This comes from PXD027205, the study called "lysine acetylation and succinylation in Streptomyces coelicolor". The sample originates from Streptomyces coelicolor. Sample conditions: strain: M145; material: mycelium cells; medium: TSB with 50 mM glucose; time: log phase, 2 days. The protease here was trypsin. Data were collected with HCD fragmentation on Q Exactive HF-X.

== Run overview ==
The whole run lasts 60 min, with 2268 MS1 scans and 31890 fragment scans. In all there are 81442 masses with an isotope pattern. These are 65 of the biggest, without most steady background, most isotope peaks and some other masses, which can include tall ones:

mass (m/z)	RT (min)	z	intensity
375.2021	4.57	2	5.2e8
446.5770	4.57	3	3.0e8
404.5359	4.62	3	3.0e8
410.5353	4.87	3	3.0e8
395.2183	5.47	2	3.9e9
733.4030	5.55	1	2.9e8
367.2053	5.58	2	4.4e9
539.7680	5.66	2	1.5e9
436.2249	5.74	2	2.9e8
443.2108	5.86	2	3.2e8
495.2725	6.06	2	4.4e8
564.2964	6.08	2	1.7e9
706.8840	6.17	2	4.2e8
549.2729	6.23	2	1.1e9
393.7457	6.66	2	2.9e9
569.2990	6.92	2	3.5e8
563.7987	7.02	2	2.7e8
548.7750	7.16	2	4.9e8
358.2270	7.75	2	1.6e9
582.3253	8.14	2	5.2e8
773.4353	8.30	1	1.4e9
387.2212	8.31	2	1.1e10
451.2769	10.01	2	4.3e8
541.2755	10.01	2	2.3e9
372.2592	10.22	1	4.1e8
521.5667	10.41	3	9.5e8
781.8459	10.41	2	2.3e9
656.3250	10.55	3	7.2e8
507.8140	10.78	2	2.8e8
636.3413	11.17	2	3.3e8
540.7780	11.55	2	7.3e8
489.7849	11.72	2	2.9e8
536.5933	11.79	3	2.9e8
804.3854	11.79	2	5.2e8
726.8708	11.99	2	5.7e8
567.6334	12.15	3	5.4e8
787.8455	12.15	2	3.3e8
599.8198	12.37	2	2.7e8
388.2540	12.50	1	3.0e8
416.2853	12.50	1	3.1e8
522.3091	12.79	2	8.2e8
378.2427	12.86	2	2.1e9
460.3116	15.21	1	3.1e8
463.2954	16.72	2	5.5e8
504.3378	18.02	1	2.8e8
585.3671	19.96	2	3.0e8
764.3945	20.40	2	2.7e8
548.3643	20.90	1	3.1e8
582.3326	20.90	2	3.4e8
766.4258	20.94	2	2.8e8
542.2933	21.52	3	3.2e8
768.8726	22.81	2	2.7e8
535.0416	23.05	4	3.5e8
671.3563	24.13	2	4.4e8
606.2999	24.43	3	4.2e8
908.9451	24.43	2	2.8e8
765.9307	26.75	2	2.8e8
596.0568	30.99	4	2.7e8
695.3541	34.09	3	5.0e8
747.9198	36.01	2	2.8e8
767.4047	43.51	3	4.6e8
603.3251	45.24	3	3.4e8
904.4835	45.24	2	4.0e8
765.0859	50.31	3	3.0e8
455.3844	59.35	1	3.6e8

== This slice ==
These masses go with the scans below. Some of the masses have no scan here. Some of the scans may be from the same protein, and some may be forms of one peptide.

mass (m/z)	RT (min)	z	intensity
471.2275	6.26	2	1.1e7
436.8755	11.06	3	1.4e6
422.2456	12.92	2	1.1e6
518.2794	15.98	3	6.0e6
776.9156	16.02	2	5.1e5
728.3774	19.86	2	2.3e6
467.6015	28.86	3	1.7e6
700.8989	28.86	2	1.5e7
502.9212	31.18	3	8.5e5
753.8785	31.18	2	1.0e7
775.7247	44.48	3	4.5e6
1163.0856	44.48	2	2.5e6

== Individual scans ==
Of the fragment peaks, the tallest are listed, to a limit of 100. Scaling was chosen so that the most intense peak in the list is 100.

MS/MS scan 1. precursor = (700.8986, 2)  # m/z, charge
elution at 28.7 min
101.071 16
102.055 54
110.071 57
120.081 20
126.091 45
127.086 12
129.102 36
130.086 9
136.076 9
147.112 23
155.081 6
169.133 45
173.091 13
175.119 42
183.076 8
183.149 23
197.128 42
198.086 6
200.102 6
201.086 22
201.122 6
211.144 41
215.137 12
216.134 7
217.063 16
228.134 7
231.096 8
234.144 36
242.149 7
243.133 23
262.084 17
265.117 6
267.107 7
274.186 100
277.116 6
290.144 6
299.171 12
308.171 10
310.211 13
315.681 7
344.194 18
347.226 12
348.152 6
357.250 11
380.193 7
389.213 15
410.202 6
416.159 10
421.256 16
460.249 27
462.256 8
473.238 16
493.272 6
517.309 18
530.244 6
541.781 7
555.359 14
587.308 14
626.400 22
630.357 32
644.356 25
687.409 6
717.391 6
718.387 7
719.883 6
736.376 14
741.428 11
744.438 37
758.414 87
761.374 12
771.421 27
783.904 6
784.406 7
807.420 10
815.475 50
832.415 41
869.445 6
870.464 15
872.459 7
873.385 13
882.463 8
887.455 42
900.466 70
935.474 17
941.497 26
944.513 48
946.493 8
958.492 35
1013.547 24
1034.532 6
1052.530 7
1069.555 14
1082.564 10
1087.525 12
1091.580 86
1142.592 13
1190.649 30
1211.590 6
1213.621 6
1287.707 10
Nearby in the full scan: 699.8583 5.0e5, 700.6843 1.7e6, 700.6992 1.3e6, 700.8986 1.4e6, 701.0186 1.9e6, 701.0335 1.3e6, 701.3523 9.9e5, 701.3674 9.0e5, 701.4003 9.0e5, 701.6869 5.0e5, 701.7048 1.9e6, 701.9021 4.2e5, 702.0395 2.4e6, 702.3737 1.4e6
Likeliest peptide: IPVFEAGK[Acetyl]GLATR - confident, 99%
Protein: Transketolase (tktA1, Q9XAC1)
Marked peaks: imm. E = 102.06, imm. F = 120.08, imm. K(ac)-NH3 = 126.09, y1 = 175.12, a2 = 183.15, b2 = 211.14, int(GLA) = 242.15, int(AGK[Acetyl]) = 299.17, b3 = 310.21, int(PVF) = 344.19, int(FEA) = 348.15, b9-H2O++ = 462.26, int(PVFE) = 473.24, y5 = 517.31, y11-NH3++ = 587.31, y12++ = 644.36, y6 = 687.41, y7 = 744.44, y8 = 815.48, b9 = 941.50, y9 = 944.51, y10 = 1091.58, y11 = 1190.65, y12 = 1287.71

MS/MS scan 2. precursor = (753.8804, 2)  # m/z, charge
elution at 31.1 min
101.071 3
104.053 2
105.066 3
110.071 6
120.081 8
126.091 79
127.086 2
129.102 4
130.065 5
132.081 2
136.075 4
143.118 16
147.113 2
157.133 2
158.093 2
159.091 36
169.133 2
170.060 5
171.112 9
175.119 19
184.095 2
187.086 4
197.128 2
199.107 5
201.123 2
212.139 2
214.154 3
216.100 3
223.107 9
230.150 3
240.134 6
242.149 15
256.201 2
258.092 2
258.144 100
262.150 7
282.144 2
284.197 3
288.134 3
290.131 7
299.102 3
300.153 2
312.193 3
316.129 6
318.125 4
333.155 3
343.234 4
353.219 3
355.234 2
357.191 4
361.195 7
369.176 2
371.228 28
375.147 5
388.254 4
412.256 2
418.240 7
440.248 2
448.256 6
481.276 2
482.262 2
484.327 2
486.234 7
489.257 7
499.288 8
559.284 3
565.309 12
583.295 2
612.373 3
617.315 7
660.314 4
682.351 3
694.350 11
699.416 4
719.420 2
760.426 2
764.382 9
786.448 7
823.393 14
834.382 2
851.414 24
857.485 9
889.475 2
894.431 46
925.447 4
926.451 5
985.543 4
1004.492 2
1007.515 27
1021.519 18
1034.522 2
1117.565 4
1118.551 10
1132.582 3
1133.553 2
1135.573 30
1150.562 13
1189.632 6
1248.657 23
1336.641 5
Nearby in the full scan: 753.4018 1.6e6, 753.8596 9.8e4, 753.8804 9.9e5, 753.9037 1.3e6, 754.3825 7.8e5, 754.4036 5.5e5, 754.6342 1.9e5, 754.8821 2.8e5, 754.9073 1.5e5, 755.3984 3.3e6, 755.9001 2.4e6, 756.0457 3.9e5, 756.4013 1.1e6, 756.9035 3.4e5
Likeliest peptide: AVWEK[Acetyl]SFQQWR - confident, 99%
Protein: Transketolase (tktA1, Q9XAC1)
Marked peaks: imm. Q = 101.07, imm. F = 120.08, imm. K(ac)-NH3 = 126.09, a2 = 143.12, y1-NH3 = 158.09, imm. W = 159.09, b2 = 171.11, y1 = 175.12, b3 = 357.19, y2 = 361.20, b4 = 486.23, y3 = 489.26, y4 = 617.32, y9-NH3++ = 660.31, y5 = 764.38, y6-NH3 = 834.38, y6 = 851.41, y7-NH3 = 1004.49, y7 = 1021.52, y8 = 1150.56, y9 = 1336.64

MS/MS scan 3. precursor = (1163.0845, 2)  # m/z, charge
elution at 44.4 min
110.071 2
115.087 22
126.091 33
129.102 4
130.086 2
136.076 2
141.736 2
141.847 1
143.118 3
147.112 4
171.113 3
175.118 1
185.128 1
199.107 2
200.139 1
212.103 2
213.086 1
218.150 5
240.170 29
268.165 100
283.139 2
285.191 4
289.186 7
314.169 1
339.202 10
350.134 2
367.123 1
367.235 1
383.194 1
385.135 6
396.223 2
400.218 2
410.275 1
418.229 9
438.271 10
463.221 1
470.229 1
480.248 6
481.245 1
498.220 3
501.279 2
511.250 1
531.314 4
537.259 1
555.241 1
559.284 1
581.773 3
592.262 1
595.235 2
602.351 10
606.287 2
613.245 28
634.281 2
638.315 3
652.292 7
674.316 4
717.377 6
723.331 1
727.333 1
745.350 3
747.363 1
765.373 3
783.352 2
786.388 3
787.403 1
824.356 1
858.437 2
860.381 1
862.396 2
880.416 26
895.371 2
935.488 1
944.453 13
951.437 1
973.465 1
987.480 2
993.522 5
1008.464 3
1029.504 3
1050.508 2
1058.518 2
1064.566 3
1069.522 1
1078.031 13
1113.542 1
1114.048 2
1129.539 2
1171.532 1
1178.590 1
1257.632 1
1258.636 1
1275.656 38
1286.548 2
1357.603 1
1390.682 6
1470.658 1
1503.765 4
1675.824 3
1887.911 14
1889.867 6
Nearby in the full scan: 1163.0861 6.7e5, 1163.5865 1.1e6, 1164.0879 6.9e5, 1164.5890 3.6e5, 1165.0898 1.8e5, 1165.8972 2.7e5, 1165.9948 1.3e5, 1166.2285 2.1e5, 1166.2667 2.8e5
Likeliest peptide: VAPK[Acetyl]PDGDLDPNAIYDAIEAAK - confident, 98%
Protein: Transketolase (tktA1, Q9XAC1)
Marked peaks: imm. K(ac)-NH3 = 126.09, y1-H2O = 129.10, y1-NH3 = 130.09, imm. Y = 136.08, a2 = 143.12, y1 = 147.11, b2 = 171.11, int(AI) = 185.13, y2-H2O = 200.14, int(PN) = 212.10, int(PD) = 213.09, y2 = 218.15, a3 = 240.17, b3 = 268.17, int(PNA) = 283.14, y3 = 289.19, int(AIE) = 314.17, int(APK[Acetyl]) = 339.20, int(YDA) = 350.13, int(K[Acetyl]PD) = 383.19, int(PDGD) = 385.14, int(PNAI) = 396.22, y4-H2O = 400.22, a4 = 410.28, y4 = 418.23, b4 = 438.27, int(AIYD) = 463.22, int(PK[Acetyl]PD) = 480.25, int(PDGDL) = 498.22, y5 = 531.31, int(PNAIY) = 559.28, y6 = 602.35, int(PDGDLD) = 613.25, int(PK[Acetyl]PDGD) = 652.29, int(PNAIYD) = 674.32, y7 = 717.38, b9 = 935.49, y18++ = 944.45, y9 = 993.52, y19++ = 1029.50, b10 = 1050.51, y10 = 1064.57, y20-NH3++ = 1069.52, y20++ = 1078.03, y21++ = 1113.54, y21++ isotope = 1114.05, y12-NH3 = 1258.64, y12 = 1275.66, y13 = 1390.68, y14 = 1503.77, y16 = 1675.82

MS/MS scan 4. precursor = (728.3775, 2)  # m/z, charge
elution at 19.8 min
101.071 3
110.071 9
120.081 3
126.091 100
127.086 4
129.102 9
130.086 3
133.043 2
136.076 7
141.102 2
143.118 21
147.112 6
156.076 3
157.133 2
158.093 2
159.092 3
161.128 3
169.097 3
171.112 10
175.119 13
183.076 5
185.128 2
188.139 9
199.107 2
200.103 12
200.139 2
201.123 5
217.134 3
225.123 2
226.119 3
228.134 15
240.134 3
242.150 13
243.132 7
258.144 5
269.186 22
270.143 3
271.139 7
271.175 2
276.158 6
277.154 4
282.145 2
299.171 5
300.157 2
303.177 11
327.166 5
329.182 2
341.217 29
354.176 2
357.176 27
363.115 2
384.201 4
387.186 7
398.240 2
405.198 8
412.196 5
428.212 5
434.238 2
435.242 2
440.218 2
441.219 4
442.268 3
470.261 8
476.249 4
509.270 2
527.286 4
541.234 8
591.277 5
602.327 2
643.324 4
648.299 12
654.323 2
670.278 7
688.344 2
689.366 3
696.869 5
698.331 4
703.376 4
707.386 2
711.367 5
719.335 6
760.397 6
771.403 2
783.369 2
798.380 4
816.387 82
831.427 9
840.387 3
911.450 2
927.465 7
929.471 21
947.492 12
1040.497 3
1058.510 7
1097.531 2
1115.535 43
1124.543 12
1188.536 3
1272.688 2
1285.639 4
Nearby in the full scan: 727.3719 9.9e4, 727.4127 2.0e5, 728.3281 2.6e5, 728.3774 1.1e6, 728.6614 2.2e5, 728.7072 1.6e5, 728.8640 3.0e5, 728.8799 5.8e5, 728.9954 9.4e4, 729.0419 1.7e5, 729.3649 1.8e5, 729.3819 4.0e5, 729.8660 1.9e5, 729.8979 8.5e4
Likeliest peptide: VAK[Acetyl]GELPAGWEEK - confident, 99%
Protein: Transketolase (tktA1, Q9XAC1)
Marked peaks: imm. K(ac)-NH3 = 126.09, y1-H2O = 129.10, y1-NH3 = 130.09, a2 = 143.12, y1 = 147.11, imm. W = 159.09, b2 = 171.11, int(PAG) = 226.12, y2-H2O = 258.14, y2 = 276.16, int(GEL-H2O) = 282.15, int(AK[Acetyl]G) = 299.17, int(GEL) = 300.16, b3 = 341.22, int(K[Acetyl]GE) = 357.18, y3-H2O = 387.19, b4 = 398.24, y3 = 405.20, int(PAGW) = 412.20, int(AK[Acetyl]GE) = 428.21, int(K[Acetyl]GEL) = 470.26, b5-H2O = 509.27, b5 = 527.29, y4 = 591.28, y11++ = 643.32, y5 = 648.30, int(PAGWEE) = 670.28, y6 = 719.34, y7-H2O = 798.38, y7 = 816.39, y8 = 929.47, y9-H2O = 1040.50, y9 = 1058.51, y10-H2O = 1097.53, y10 = 1115.54, y11 = 1285.64

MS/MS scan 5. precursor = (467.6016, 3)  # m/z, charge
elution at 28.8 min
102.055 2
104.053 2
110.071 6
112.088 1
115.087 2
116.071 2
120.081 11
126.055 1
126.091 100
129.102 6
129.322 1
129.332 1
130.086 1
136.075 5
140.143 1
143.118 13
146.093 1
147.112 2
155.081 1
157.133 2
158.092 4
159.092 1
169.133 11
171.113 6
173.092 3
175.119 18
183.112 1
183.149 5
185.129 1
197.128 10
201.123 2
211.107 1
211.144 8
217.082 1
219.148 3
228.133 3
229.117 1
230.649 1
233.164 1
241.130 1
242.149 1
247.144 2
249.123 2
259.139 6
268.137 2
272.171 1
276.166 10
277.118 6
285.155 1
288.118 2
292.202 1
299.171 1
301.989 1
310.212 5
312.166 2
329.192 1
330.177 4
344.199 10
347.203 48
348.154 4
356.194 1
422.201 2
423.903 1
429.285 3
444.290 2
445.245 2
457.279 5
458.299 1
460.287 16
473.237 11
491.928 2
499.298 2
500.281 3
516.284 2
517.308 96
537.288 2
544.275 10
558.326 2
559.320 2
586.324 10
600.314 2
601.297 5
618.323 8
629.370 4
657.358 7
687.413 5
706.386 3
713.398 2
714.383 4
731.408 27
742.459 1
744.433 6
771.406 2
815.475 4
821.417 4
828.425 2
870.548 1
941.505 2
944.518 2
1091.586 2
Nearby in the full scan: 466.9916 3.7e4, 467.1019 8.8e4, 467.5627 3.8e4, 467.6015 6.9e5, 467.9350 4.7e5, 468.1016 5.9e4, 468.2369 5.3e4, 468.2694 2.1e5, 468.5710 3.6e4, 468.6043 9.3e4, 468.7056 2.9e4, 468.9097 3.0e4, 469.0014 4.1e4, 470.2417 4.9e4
Same neutral mass as scan 1, in a different charge state and at about the same time. Shared peaks include that scan's b9, y1, y5, y6, y7, y8, y9 and y10.
Likeliest peptide: IPVFEAGK[Acetyl]GLATR - confident, 99%
Protein: Transketolase (tktA1, Q9XAC1)
Marked peaks: imm. E = 102.06, imm. R-NH3 = 112.09, imm. F = 120.08, imm. K(ac)-NH3 = 126.09, imm. K(ac) = 143.12, int(AT-H2O) = 155.08, int(LA-CO) = 157.13, y1-NH3 = 158.09, int(PV-CO) = 169.13, int(GL) = 171.11, int(AT) = 173.09, y1 = 175.12, a2 = 183.15, int(LA) = 185.13, int(PV) = 197.13, b2 = 211.14, int(VF-CO) = 219.15, int(GK[Acetyl]) = 228.13, y4++ = 230.65, int(GLA) = 242.15, int(VF) = 247.14, int(FE-CO) = 249.12, y2-NH3 = 259.14, y2 = 276.17, int(FE) = 277.12, int(GK[Acetyl]G) = 285.16, b3-H2O = 292.20, int(AGK[Acetyl]) = 299.17, b3 = 310.21, y3-H2O = 329.19, y3-NH3 = 330.18, y3 = 347.20, int(FEA) = 348.15, int(AGK[Acetyl]G) = 356.19, a4 = 429.29, b4 = 457.28, y4 = 460.29, int(PVFE) = 473.24, y5-H2O = 499.30, y5-NH3 = 500.28, y5 = 517.31, y10-H2O++ = 537.29, int(PVFEA) = 544.28, a5 = 558.33, b5 = 586.32, int(PVFEAG) = 601.30, b6 = 657.36, y6 = 687.41, b7 = 714.38, y7 = 744.43, y8 = 815.48, b9 = 941.51, y9 = 944.52, y10 = 1091.59

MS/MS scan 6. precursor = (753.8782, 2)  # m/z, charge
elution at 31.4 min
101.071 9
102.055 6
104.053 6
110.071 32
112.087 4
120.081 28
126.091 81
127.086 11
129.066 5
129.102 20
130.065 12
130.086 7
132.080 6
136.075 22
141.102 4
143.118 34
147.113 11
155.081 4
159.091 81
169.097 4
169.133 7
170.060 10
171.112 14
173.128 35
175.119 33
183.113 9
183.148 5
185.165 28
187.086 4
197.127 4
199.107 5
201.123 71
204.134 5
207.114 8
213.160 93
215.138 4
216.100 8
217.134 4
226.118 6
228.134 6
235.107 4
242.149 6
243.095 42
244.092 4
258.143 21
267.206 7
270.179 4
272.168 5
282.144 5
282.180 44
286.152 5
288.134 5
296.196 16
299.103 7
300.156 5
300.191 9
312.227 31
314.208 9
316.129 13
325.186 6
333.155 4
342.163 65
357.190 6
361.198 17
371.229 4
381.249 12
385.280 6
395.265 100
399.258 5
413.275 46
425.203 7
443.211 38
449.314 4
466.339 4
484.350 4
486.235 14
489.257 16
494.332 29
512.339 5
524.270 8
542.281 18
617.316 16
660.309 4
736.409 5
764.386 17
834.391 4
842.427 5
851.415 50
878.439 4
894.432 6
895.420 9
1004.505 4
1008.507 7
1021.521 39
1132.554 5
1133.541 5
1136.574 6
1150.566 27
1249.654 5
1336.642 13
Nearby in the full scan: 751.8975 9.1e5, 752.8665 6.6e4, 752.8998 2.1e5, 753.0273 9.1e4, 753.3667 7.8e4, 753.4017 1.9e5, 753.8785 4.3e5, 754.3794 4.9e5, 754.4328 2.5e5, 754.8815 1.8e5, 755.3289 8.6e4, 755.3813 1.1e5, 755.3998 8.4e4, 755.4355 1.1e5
Same precursor as scan 2 and at about the same time. The peaks in common include scan 2's y2, y3, y4, y5, y6, y7, y8 and y9.
Likeliest peptide: AVWEK[Acetyl]SFQQWR - confident, 99%
Protein: Transketolase (tktA1, Q9XAC1)
Marked peaks: imm. Q = 101.07, imm. E = 102.06, imm. R-NH3 = 112.09, imm. F = 120.08, imm. K(ac)-NH3 = 126.09, a2 = 143.12, imm. W = 159.09, b2 = 171.11, y1 = 175.12, b3 = 357.19, y2 = 361.20, b4 = 486.24, y3 = 489.26, y4 = 617.32, y9-NH3++ = 660.31, y5 = 764.39, y6-NH3 = 834.39, y6 = 851.42, y7 = 1021.52, y8-H2O = 1132.55, y8-NH3 = 1133.54, y8 = 1150.57, y9 = 1336.64

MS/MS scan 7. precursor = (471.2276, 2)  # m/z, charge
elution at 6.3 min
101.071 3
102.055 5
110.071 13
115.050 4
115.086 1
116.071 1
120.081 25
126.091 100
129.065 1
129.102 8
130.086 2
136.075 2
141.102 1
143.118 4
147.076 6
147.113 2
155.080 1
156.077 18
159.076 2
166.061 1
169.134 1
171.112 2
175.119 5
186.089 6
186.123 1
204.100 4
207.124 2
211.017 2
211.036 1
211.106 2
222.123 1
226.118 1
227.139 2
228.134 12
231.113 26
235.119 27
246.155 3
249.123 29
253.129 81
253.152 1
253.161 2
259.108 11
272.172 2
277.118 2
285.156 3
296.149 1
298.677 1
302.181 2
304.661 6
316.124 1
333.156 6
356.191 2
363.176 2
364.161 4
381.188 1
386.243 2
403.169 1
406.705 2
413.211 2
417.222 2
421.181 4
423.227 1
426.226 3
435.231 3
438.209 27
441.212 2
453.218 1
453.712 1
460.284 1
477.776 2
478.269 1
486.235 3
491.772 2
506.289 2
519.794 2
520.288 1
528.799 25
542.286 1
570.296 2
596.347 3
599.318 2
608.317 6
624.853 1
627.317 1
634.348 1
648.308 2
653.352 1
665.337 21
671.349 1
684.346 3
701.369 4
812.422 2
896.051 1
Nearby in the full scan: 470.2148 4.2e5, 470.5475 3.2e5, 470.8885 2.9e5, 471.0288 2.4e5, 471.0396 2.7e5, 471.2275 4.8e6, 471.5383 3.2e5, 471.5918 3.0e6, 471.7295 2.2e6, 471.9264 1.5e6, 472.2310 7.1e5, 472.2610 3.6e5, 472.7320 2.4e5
Likeliest peptide: EFGK[Acetyl]GQPH - confident, 99%
Protein: Transketolase (tktA1, Q9XAC1)
Marked peaks: imm. Q = 101.07, a1 = 102.06, imm. H = 110.07, imm. F = 120.08, imm. K(ac)-NH3 = 126.09, imm. K(ac) = 143.12, y1 = 156.08, int(GQ) = 186.09, int(QP) = 226.12, int(GK[Acetyl]) = 228.13, y2-H2O = 235.12, a2 = 249.12, y2 = 253.13, b2-H2O = 259.11, b2 = 277.12, int(GK[Acetyl]G) = 285.16, y5-NH3++ = 296.15, y5++ = 304.66, int(K[Acetyl]GQ) = 356.19, y3-H2O = 363.18, y3-NH3 = 364.16, y3 = 381.19, y7++ = 406.71, int(GK[Acetyl]GQ) = 413.21, y4-NH3 = 421.18, y4 = 438.21, b4-H2O = 486.24, y5 = 608.32, y6-NH3 = 648.31, y6 = 665.34

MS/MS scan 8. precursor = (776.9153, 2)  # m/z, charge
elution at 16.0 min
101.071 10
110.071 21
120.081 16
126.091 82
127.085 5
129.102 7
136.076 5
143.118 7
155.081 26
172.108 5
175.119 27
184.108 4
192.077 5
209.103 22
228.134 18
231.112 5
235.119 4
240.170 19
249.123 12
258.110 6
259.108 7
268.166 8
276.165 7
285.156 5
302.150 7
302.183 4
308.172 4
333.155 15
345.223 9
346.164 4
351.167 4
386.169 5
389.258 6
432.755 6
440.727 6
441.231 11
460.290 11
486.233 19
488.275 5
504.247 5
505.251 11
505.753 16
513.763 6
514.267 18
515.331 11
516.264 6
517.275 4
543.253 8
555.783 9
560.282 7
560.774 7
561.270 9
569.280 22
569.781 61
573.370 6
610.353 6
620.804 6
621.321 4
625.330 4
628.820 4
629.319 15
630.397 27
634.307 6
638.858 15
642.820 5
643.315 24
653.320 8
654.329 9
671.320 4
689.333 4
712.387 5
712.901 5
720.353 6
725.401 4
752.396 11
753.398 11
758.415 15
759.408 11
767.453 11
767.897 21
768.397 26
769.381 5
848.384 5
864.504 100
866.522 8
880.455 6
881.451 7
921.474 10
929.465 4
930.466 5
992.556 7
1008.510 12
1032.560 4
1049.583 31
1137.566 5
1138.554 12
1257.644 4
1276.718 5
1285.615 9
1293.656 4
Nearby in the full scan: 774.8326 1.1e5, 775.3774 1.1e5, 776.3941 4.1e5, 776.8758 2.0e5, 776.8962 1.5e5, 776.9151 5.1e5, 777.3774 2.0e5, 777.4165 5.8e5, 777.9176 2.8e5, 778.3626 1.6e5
Compared with scan 7, this peptide measures about 611.38 Da heavier. Shifted by that mass, divided by the ion's charge: scan 7's y1 to 767.45 (y7 here), y2 to 864.50 (y8 here), y3 to 992.56 (y9 here), y4 to 1049.58 (y10 here), y5++ to 610.35 (y11++ here).
Likeliest peptide: EFGK[Acetyl]GQPHGLALTR - confident, 99%
Protein: Transketolase (tktA1, Q9XAC1)
Marked peaks: imm. Q = 101.07, imm. H = 110.07, imm. F = 120.08, imm. K(ac)-NH3 = 126.09, imm. K(ac) = 143.12, y1 = 175.12, a2 = 249.12, b2-H2O = 259.11, y2 = 276.17, int(GK[Acetyl]G) = 285.16, int(HGL) = 308.17, y3 = 389.26, y8++ = 432.76, y4 = 460.29, b4-H2O = 486.23, y9-NH3++ = 488.28, b4 = 504.25, b5-H2O = 543.25, b5 = 561.27, y5 = 573.37, y11++ = 610.35, y6 = 630.40, y12++ = 638.86, b6-H2O = 671.32, b6 = 689.33, y13++ = 712.39, y7 = 767.45, precursor-H2O++ = 767.90, precursor-NH3++ = 768.40, y8 = 864.50, y9 = 992.56, y10-NH3 = 1032.56, y10 = 1049.58, y12 = 1276.72

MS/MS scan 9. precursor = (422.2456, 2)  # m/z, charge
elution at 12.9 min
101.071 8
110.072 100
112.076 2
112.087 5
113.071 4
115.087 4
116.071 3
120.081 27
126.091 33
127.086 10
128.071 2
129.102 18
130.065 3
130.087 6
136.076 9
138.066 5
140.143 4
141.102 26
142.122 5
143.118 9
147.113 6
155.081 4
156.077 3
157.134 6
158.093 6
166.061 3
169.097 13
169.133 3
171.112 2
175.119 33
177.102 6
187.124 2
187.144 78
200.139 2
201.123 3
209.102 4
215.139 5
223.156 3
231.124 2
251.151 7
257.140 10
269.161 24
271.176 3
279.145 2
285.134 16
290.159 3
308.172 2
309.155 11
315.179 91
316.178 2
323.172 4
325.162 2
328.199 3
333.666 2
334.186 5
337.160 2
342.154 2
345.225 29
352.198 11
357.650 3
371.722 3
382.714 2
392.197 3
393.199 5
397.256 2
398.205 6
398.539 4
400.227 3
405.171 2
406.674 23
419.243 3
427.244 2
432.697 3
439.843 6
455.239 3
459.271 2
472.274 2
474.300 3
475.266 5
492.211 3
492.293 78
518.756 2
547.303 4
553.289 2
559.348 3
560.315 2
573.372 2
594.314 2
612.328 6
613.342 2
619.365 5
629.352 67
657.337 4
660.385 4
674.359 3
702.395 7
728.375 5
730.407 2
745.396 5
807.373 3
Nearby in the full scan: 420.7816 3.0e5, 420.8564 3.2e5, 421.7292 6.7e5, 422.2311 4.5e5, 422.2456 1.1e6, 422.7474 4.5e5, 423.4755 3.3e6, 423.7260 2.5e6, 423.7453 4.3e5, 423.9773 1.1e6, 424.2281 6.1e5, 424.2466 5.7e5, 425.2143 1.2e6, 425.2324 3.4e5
Likeliest peptide: TIHFGIR - confident, 98%
Protein: Transketolase (tktA1, Q9XAC1)
Marked peaks: imm. H = 110.07, imm. R-NH3 = 112.09, imm. F = 120.08, int(GI-CO) = 143.12, y1-NH3 = 158.09, int(GI) = 171.11, y1 = 175.12, a2 = 187.14, b2 = 215.14, int(IH-CO) = 223.16, int(IH) = 251.15, int(HF-CO) = 257.14, y2-NH3 = 271.18, int(HF) = 285.13, y5++ = 315.18, y3-NH3 = 328.20, b3-H2O = 334.19, int(HFG) = 342.15, y3 = 345.23, b3 = 352.20, y6++ = 371.72, int(IHFG) = 455.24, y4-NH3 = 475.27, y4 = 492.29, y5-NH3 = 612.33, y5 = 629.35

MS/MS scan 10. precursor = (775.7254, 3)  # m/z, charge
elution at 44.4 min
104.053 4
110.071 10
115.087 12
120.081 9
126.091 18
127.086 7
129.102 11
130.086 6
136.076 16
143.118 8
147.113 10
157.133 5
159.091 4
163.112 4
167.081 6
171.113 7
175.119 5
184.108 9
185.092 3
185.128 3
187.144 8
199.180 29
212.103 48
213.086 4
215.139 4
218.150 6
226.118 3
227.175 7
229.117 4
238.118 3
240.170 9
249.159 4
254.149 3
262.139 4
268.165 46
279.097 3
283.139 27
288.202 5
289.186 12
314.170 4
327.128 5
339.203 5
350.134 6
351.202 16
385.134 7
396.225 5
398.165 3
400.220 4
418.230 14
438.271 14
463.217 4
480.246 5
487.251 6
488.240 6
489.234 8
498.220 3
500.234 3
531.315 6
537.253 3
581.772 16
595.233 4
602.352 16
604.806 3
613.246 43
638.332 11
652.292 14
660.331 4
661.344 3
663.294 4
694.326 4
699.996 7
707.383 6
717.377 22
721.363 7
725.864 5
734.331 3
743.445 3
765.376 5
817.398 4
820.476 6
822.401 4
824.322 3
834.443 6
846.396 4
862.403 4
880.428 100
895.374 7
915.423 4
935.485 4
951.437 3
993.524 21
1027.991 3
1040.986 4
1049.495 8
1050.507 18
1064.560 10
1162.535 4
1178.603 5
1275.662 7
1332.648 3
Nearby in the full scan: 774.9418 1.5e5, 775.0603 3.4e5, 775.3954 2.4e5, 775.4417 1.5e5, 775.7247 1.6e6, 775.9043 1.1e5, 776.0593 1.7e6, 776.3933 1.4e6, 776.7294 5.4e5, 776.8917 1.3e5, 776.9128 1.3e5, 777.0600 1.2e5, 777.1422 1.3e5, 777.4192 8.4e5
The same neutral mass as scan 3, at another charge and at about the same time. Shared peaks include scan 3's y3, y4, y5, y6, y7, y9, y10 and y12.
Likeliest peptide: VAPK[Acetyl]PDGDLDPNAIYDAIEAAK - confident, 99%
Protein: Transketolase (tktA1, Q9XAC1)
Marked peaks: imm. K(ac)-NH3 = 126.09, y1-H2O = 129.10, y1-NH3 = 130.09, imm. Y = 136.08, a2 = 143.12, y1 = 147.11, int(AI-CO) = 157.13, b2 = 171.11, int(PN-CO) = 184.11, int(PD-CO) = 185.09, int(AI) = 185.13, int(PN) = 212.10, int(PD) = 213.09, y2 = 218.15, int(DL) = 229.12, a3 = 240.17, b3 = 268.17, int(YD) = 279.10, int(PNA) = 283.14, y3 = 289.19, int(AIE) = 314.17, int(DPN) = 327.13, int(APK[Acetyl]) = 339.20, int(YDA) = 350.13, int(PDGD) = 385.13, int(PNAI) = 396.23, int(DPNA) = 398.17, y4-H2O = 400.22, y4 = 418.23, b4 = 438.27, int(AIYD) = 463.22, int(PK[Acetyl]PD) = 480.25, int(PDGDL) = 498.22, y5 = 531.32, y6 = 602.35, int(PDGDLD) = 613.25, y12++ = 638.33, int(PK[Acetyl]PDGD) = 652.29, y7 = 717.38, b8 = 822.40, b16++ = 862.40, b9 = 935.49, y9 = 993.52, b10 = 1050.51, y10 = 1064.56, y11 = 1178.60, y12 = 1275.66, b13 = 1332.65

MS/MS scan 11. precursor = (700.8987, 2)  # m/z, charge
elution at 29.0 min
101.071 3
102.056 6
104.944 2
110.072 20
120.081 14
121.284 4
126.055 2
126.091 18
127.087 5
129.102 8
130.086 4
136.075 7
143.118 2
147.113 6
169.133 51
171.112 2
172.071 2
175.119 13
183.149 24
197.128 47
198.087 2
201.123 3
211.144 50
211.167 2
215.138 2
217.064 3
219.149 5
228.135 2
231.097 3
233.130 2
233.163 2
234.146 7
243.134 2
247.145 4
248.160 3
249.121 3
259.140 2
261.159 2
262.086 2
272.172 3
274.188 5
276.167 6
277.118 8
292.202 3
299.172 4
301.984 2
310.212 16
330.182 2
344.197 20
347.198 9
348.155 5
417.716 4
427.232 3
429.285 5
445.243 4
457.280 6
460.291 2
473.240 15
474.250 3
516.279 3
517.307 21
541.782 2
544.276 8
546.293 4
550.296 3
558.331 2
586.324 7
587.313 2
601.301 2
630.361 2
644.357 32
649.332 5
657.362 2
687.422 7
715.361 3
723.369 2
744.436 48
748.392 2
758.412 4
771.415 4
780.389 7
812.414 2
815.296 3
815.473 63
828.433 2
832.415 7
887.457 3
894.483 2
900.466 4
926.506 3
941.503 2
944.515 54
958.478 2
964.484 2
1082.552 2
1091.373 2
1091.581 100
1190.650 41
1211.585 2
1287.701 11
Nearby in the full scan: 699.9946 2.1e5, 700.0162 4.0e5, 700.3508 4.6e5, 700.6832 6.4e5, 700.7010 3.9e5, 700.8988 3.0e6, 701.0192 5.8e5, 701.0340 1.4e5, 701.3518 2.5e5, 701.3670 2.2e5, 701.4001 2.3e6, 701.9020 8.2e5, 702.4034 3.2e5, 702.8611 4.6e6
The same neutral mass as scan 5, at another charge and at about the same time. Shared peaks include that scan's y3, y4, y5, y6, y7, y8, y9 and y10.
Likeliest peptide: IPVFEAGK[Acetyl]GLATR - confident, 99%
Protein: Transketolase (tktA1, Q9XAC1)
Marked peaks: imm. E = 102.06, imm. F = 120.08, imm. K(ac)-NH3 = 126.09, imm. K(ac) = 143.12, int(PV-CO) = 169.13, int(GL) = 171.11, y1 = 175.12, a2 = 183.15, int(PV) = 197.13, b2 = 211.14, int(VF-CO) = 219.15, int(GK[Acetyl]) = 228.14, int(VF) = 247.15, int(FE-CO) = 249.12, y2-NH3 = 259.14, y2 = 276.17, int(FE) = 277.12, b3-H2O = 292.20, int(AGK[Acetyl]) = 299.17, b3 = 310.21, y3-NH3 = 330.18, int(PVF) = 344.20, y3 = 347.20, int(FEA) = 348.16, a4 = 429.29, b4 = 457.28, y4 = 460.29, int(PVFE) = 473.24, y5 = 517.31, int(PVFEA) = 544.28, y10++ = 546.29, a5 = 558.33, b5 = 586.32, y11-NH3++ = 587.31, int(PVFEAG) = 601.30, y12++ = 644.36, b6 = 657.36, y6 = 687.42, y7 = 744.44, y8 = 815.47, y9-H2O = 926.51, b9 = 941.50, y9 = 944.52, y10 = 1091.58, y11 = 1190.65, y12 = 1287.70

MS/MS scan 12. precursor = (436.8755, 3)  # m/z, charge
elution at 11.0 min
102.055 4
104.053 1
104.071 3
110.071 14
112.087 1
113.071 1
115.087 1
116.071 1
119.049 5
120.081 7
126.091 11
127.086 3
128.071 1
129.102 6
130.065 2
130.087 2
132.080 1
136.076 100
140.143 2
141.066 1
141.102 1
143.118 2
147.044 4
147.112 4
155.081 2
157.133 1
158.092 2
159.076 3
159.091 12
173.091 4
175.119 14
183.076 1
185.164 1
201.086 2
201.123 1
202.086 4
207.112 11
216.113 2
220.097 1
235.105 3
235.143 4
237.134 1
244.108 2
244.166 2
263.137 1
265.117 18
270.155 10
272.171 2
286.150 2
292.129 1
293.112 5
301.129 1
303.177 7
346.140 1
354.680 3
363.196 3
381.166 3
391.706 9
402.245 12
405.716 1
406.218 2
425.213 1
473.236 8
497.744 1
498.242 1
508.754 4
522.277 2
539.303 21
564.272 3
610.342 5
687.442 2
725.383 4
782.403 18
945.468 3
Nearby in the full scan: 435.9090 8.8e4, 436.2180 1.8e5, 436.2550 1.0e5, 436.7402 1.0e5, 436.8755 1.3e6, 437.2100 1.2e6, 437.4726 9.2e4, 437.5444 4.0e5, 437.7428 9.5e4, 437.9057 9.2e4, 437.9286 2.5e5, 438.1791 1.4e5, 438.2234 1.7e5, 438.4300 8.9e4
Likeliest peptide: YEAYGWHVQR - confident, 99%
Protein: Transketolase (tktA1, Q9XAC1)
Marked peaks: imm. E = 102.06, imm. H = 110.07, imm. R-NH3 = 112.09, imm. Y = 136.08, y1-NH3 = 158.09, imm. W = 159.09, int(EA-CO) = 173.09, y1 = 175.12, int(EA-H2O) = 183.08, int(EA) = 201.09, int(AY-CO) = 207.11, int(GW-CO) = 216.11, int(AY) = 235.11, int(HV) = 237.13, int(GW) = 244.11, a2 = 265.12, y4++ = 270.16, y2-NH3 = 286.15, int(AYG) = 292.13, b2 = 293.11, y2 = 303.18, b3-H2O = 346.14, y5-NH3++ = 354.68, y5++ = 363.20, int(GWH) = 381.17, y6++ = 391.71, y3 = 402.25, y7++ = 473.24, y8++ = 508.75, y4-NH3 = 522.28, y4 = 539.30, y9-H2O++ = 564.27, y5 = 725.38, y6 = 782.40, y7 = 945.47

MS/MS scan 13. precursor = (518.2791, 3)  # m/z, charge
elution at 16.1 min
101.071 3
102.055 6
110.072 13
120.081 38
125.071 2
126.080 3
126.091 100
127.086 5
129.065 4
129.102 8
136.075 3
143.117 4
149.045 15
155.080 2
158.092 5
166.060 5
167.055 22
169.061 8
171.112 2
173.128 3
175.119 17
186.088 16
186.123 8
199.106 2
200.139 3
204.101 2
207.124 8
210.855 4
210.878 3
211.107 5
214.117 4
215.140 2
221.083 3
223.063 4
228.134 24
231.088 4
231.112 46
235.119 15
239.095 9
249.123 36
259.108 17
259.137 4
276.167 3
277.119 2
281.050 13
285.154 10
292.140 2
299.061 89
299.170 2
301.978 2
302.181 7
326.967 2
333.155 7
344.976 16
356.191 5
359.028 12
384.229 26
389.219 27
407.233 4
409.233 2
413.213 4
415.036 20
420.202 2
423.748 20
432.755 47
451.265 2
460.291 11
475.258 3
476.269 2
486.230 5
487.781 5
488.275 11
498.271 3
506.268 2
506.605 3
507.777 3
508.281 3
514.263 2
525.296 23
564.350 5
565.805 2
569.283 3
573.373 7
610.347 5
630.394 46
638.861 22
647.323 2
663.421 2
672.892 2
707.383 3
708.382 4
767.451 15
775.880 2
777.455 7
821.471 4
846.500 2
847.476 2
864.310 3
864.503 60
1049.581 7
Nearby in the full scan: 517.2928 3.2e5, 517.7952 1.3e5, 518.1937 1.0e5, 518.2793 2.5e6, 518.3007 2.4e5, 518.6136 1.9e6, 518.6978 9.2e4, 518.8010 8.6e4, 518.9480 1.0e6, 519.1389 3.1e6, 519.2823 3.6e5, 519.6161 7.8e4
The same neutral mass as scan 8, at another charge and at about the same time. The peaks in common include scan 8's y5, y6, y7, y8, y8++, y10, y11++ and y12++.
Likeliest peptide: EFGK[Acetyl]GQPHGLALTR - confident, 99%
Protein: Transketolase (tktA1, Q9XAC1)
Marked peaks: imm. Q = 101.07, a1 = 102.06, imm. H = 110.07, imm. F = 120.08, imm. K(ac)-NH3 = 126.09, imm. K(ac) = 143.12, y1-NH3 = 158.09, int(GL) = 171.11, y1 = 175.12, int(GQ) = 186.09, y3-H2O++ = 186.12, int(GK[Acetyl]-CO) = 200.14, int(PH-CO) = 207.12, int(LT) = 215.14, int(GK[Acetyl]) = 228.13, int(PH) = 235.12, a2 = 249.12, b2-H2O = 259.11, y2-NH3 = 259.14, y2 = 276.17, b2 = 277.12, int(GK[Acetyl]G) = 285.15, int(PHG) = 292.14, int(K[Acetyl]GQ) = 356.19, y7++ = 384.23, y11+++ = 407.23, int(GK[Acetyl]GQ) = 413.21, y8-H2O++ = 423.75, y8++ = 432.76, y4 = 460.29, b4-H2O = 486.23, y9-H2O++ = 487.78, y9-NH3++ = 488.28, y10++ = 525.30, y5 = 573.37, y11++ = 610.35, y6 = 630.39, y12++ = 638.86, y7 = 767.45, y8-H2O = 846.50, y8-NH3 = 847.48, y8 = 864.50, y10 = 1049.58

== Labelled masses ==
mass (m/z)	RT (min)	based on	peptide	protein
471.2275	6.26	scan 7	EFGK[Acetyl]GQPH	tktA1
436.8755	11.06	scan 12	YEAYGWHVQR	tktA1
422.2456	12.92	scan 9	TIHFGIR	tktA1
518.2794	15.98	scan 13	EFGK[Acetyl]GQPHGLALTR	tktA1
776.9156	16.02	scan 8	EFGK[Acetyl]GQPHGLALTR	tktA1
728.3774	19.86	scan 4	VAK[Acetyl]GELPAGWEEK	tktA1
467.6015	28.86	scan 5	IPVFEAGK[Acetyl]GLATR	tktA1
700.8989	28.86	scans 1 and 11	IPVFEAGK[Acetyl]GLATR	tktA1
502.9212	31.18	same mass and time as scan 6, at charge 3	AVWEK[Acetyl]SFQQWR	tktA1
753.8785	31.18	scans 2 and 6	AVWEK[Acetyl]SFQQWR	tktA1
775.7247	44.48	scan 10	VAPK[Acetyl]PDGDLDPNAIYDAIEAAK	tktA1
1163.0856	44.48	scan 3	VAPK[Acetyl]PDGDLDPNAIYDAIEAAK	tktA1

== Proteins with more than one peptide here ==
- Scans 1, 2, 3, 4, 5, 6, 7, 8, 9, 10, 11, 12 and 13: 8 peptides of Transketolase (tktA1, Q9XAC1). These scans cover residues 220-251, 326-336, 349-374, 428-434 and 537-550 of its 695 residues.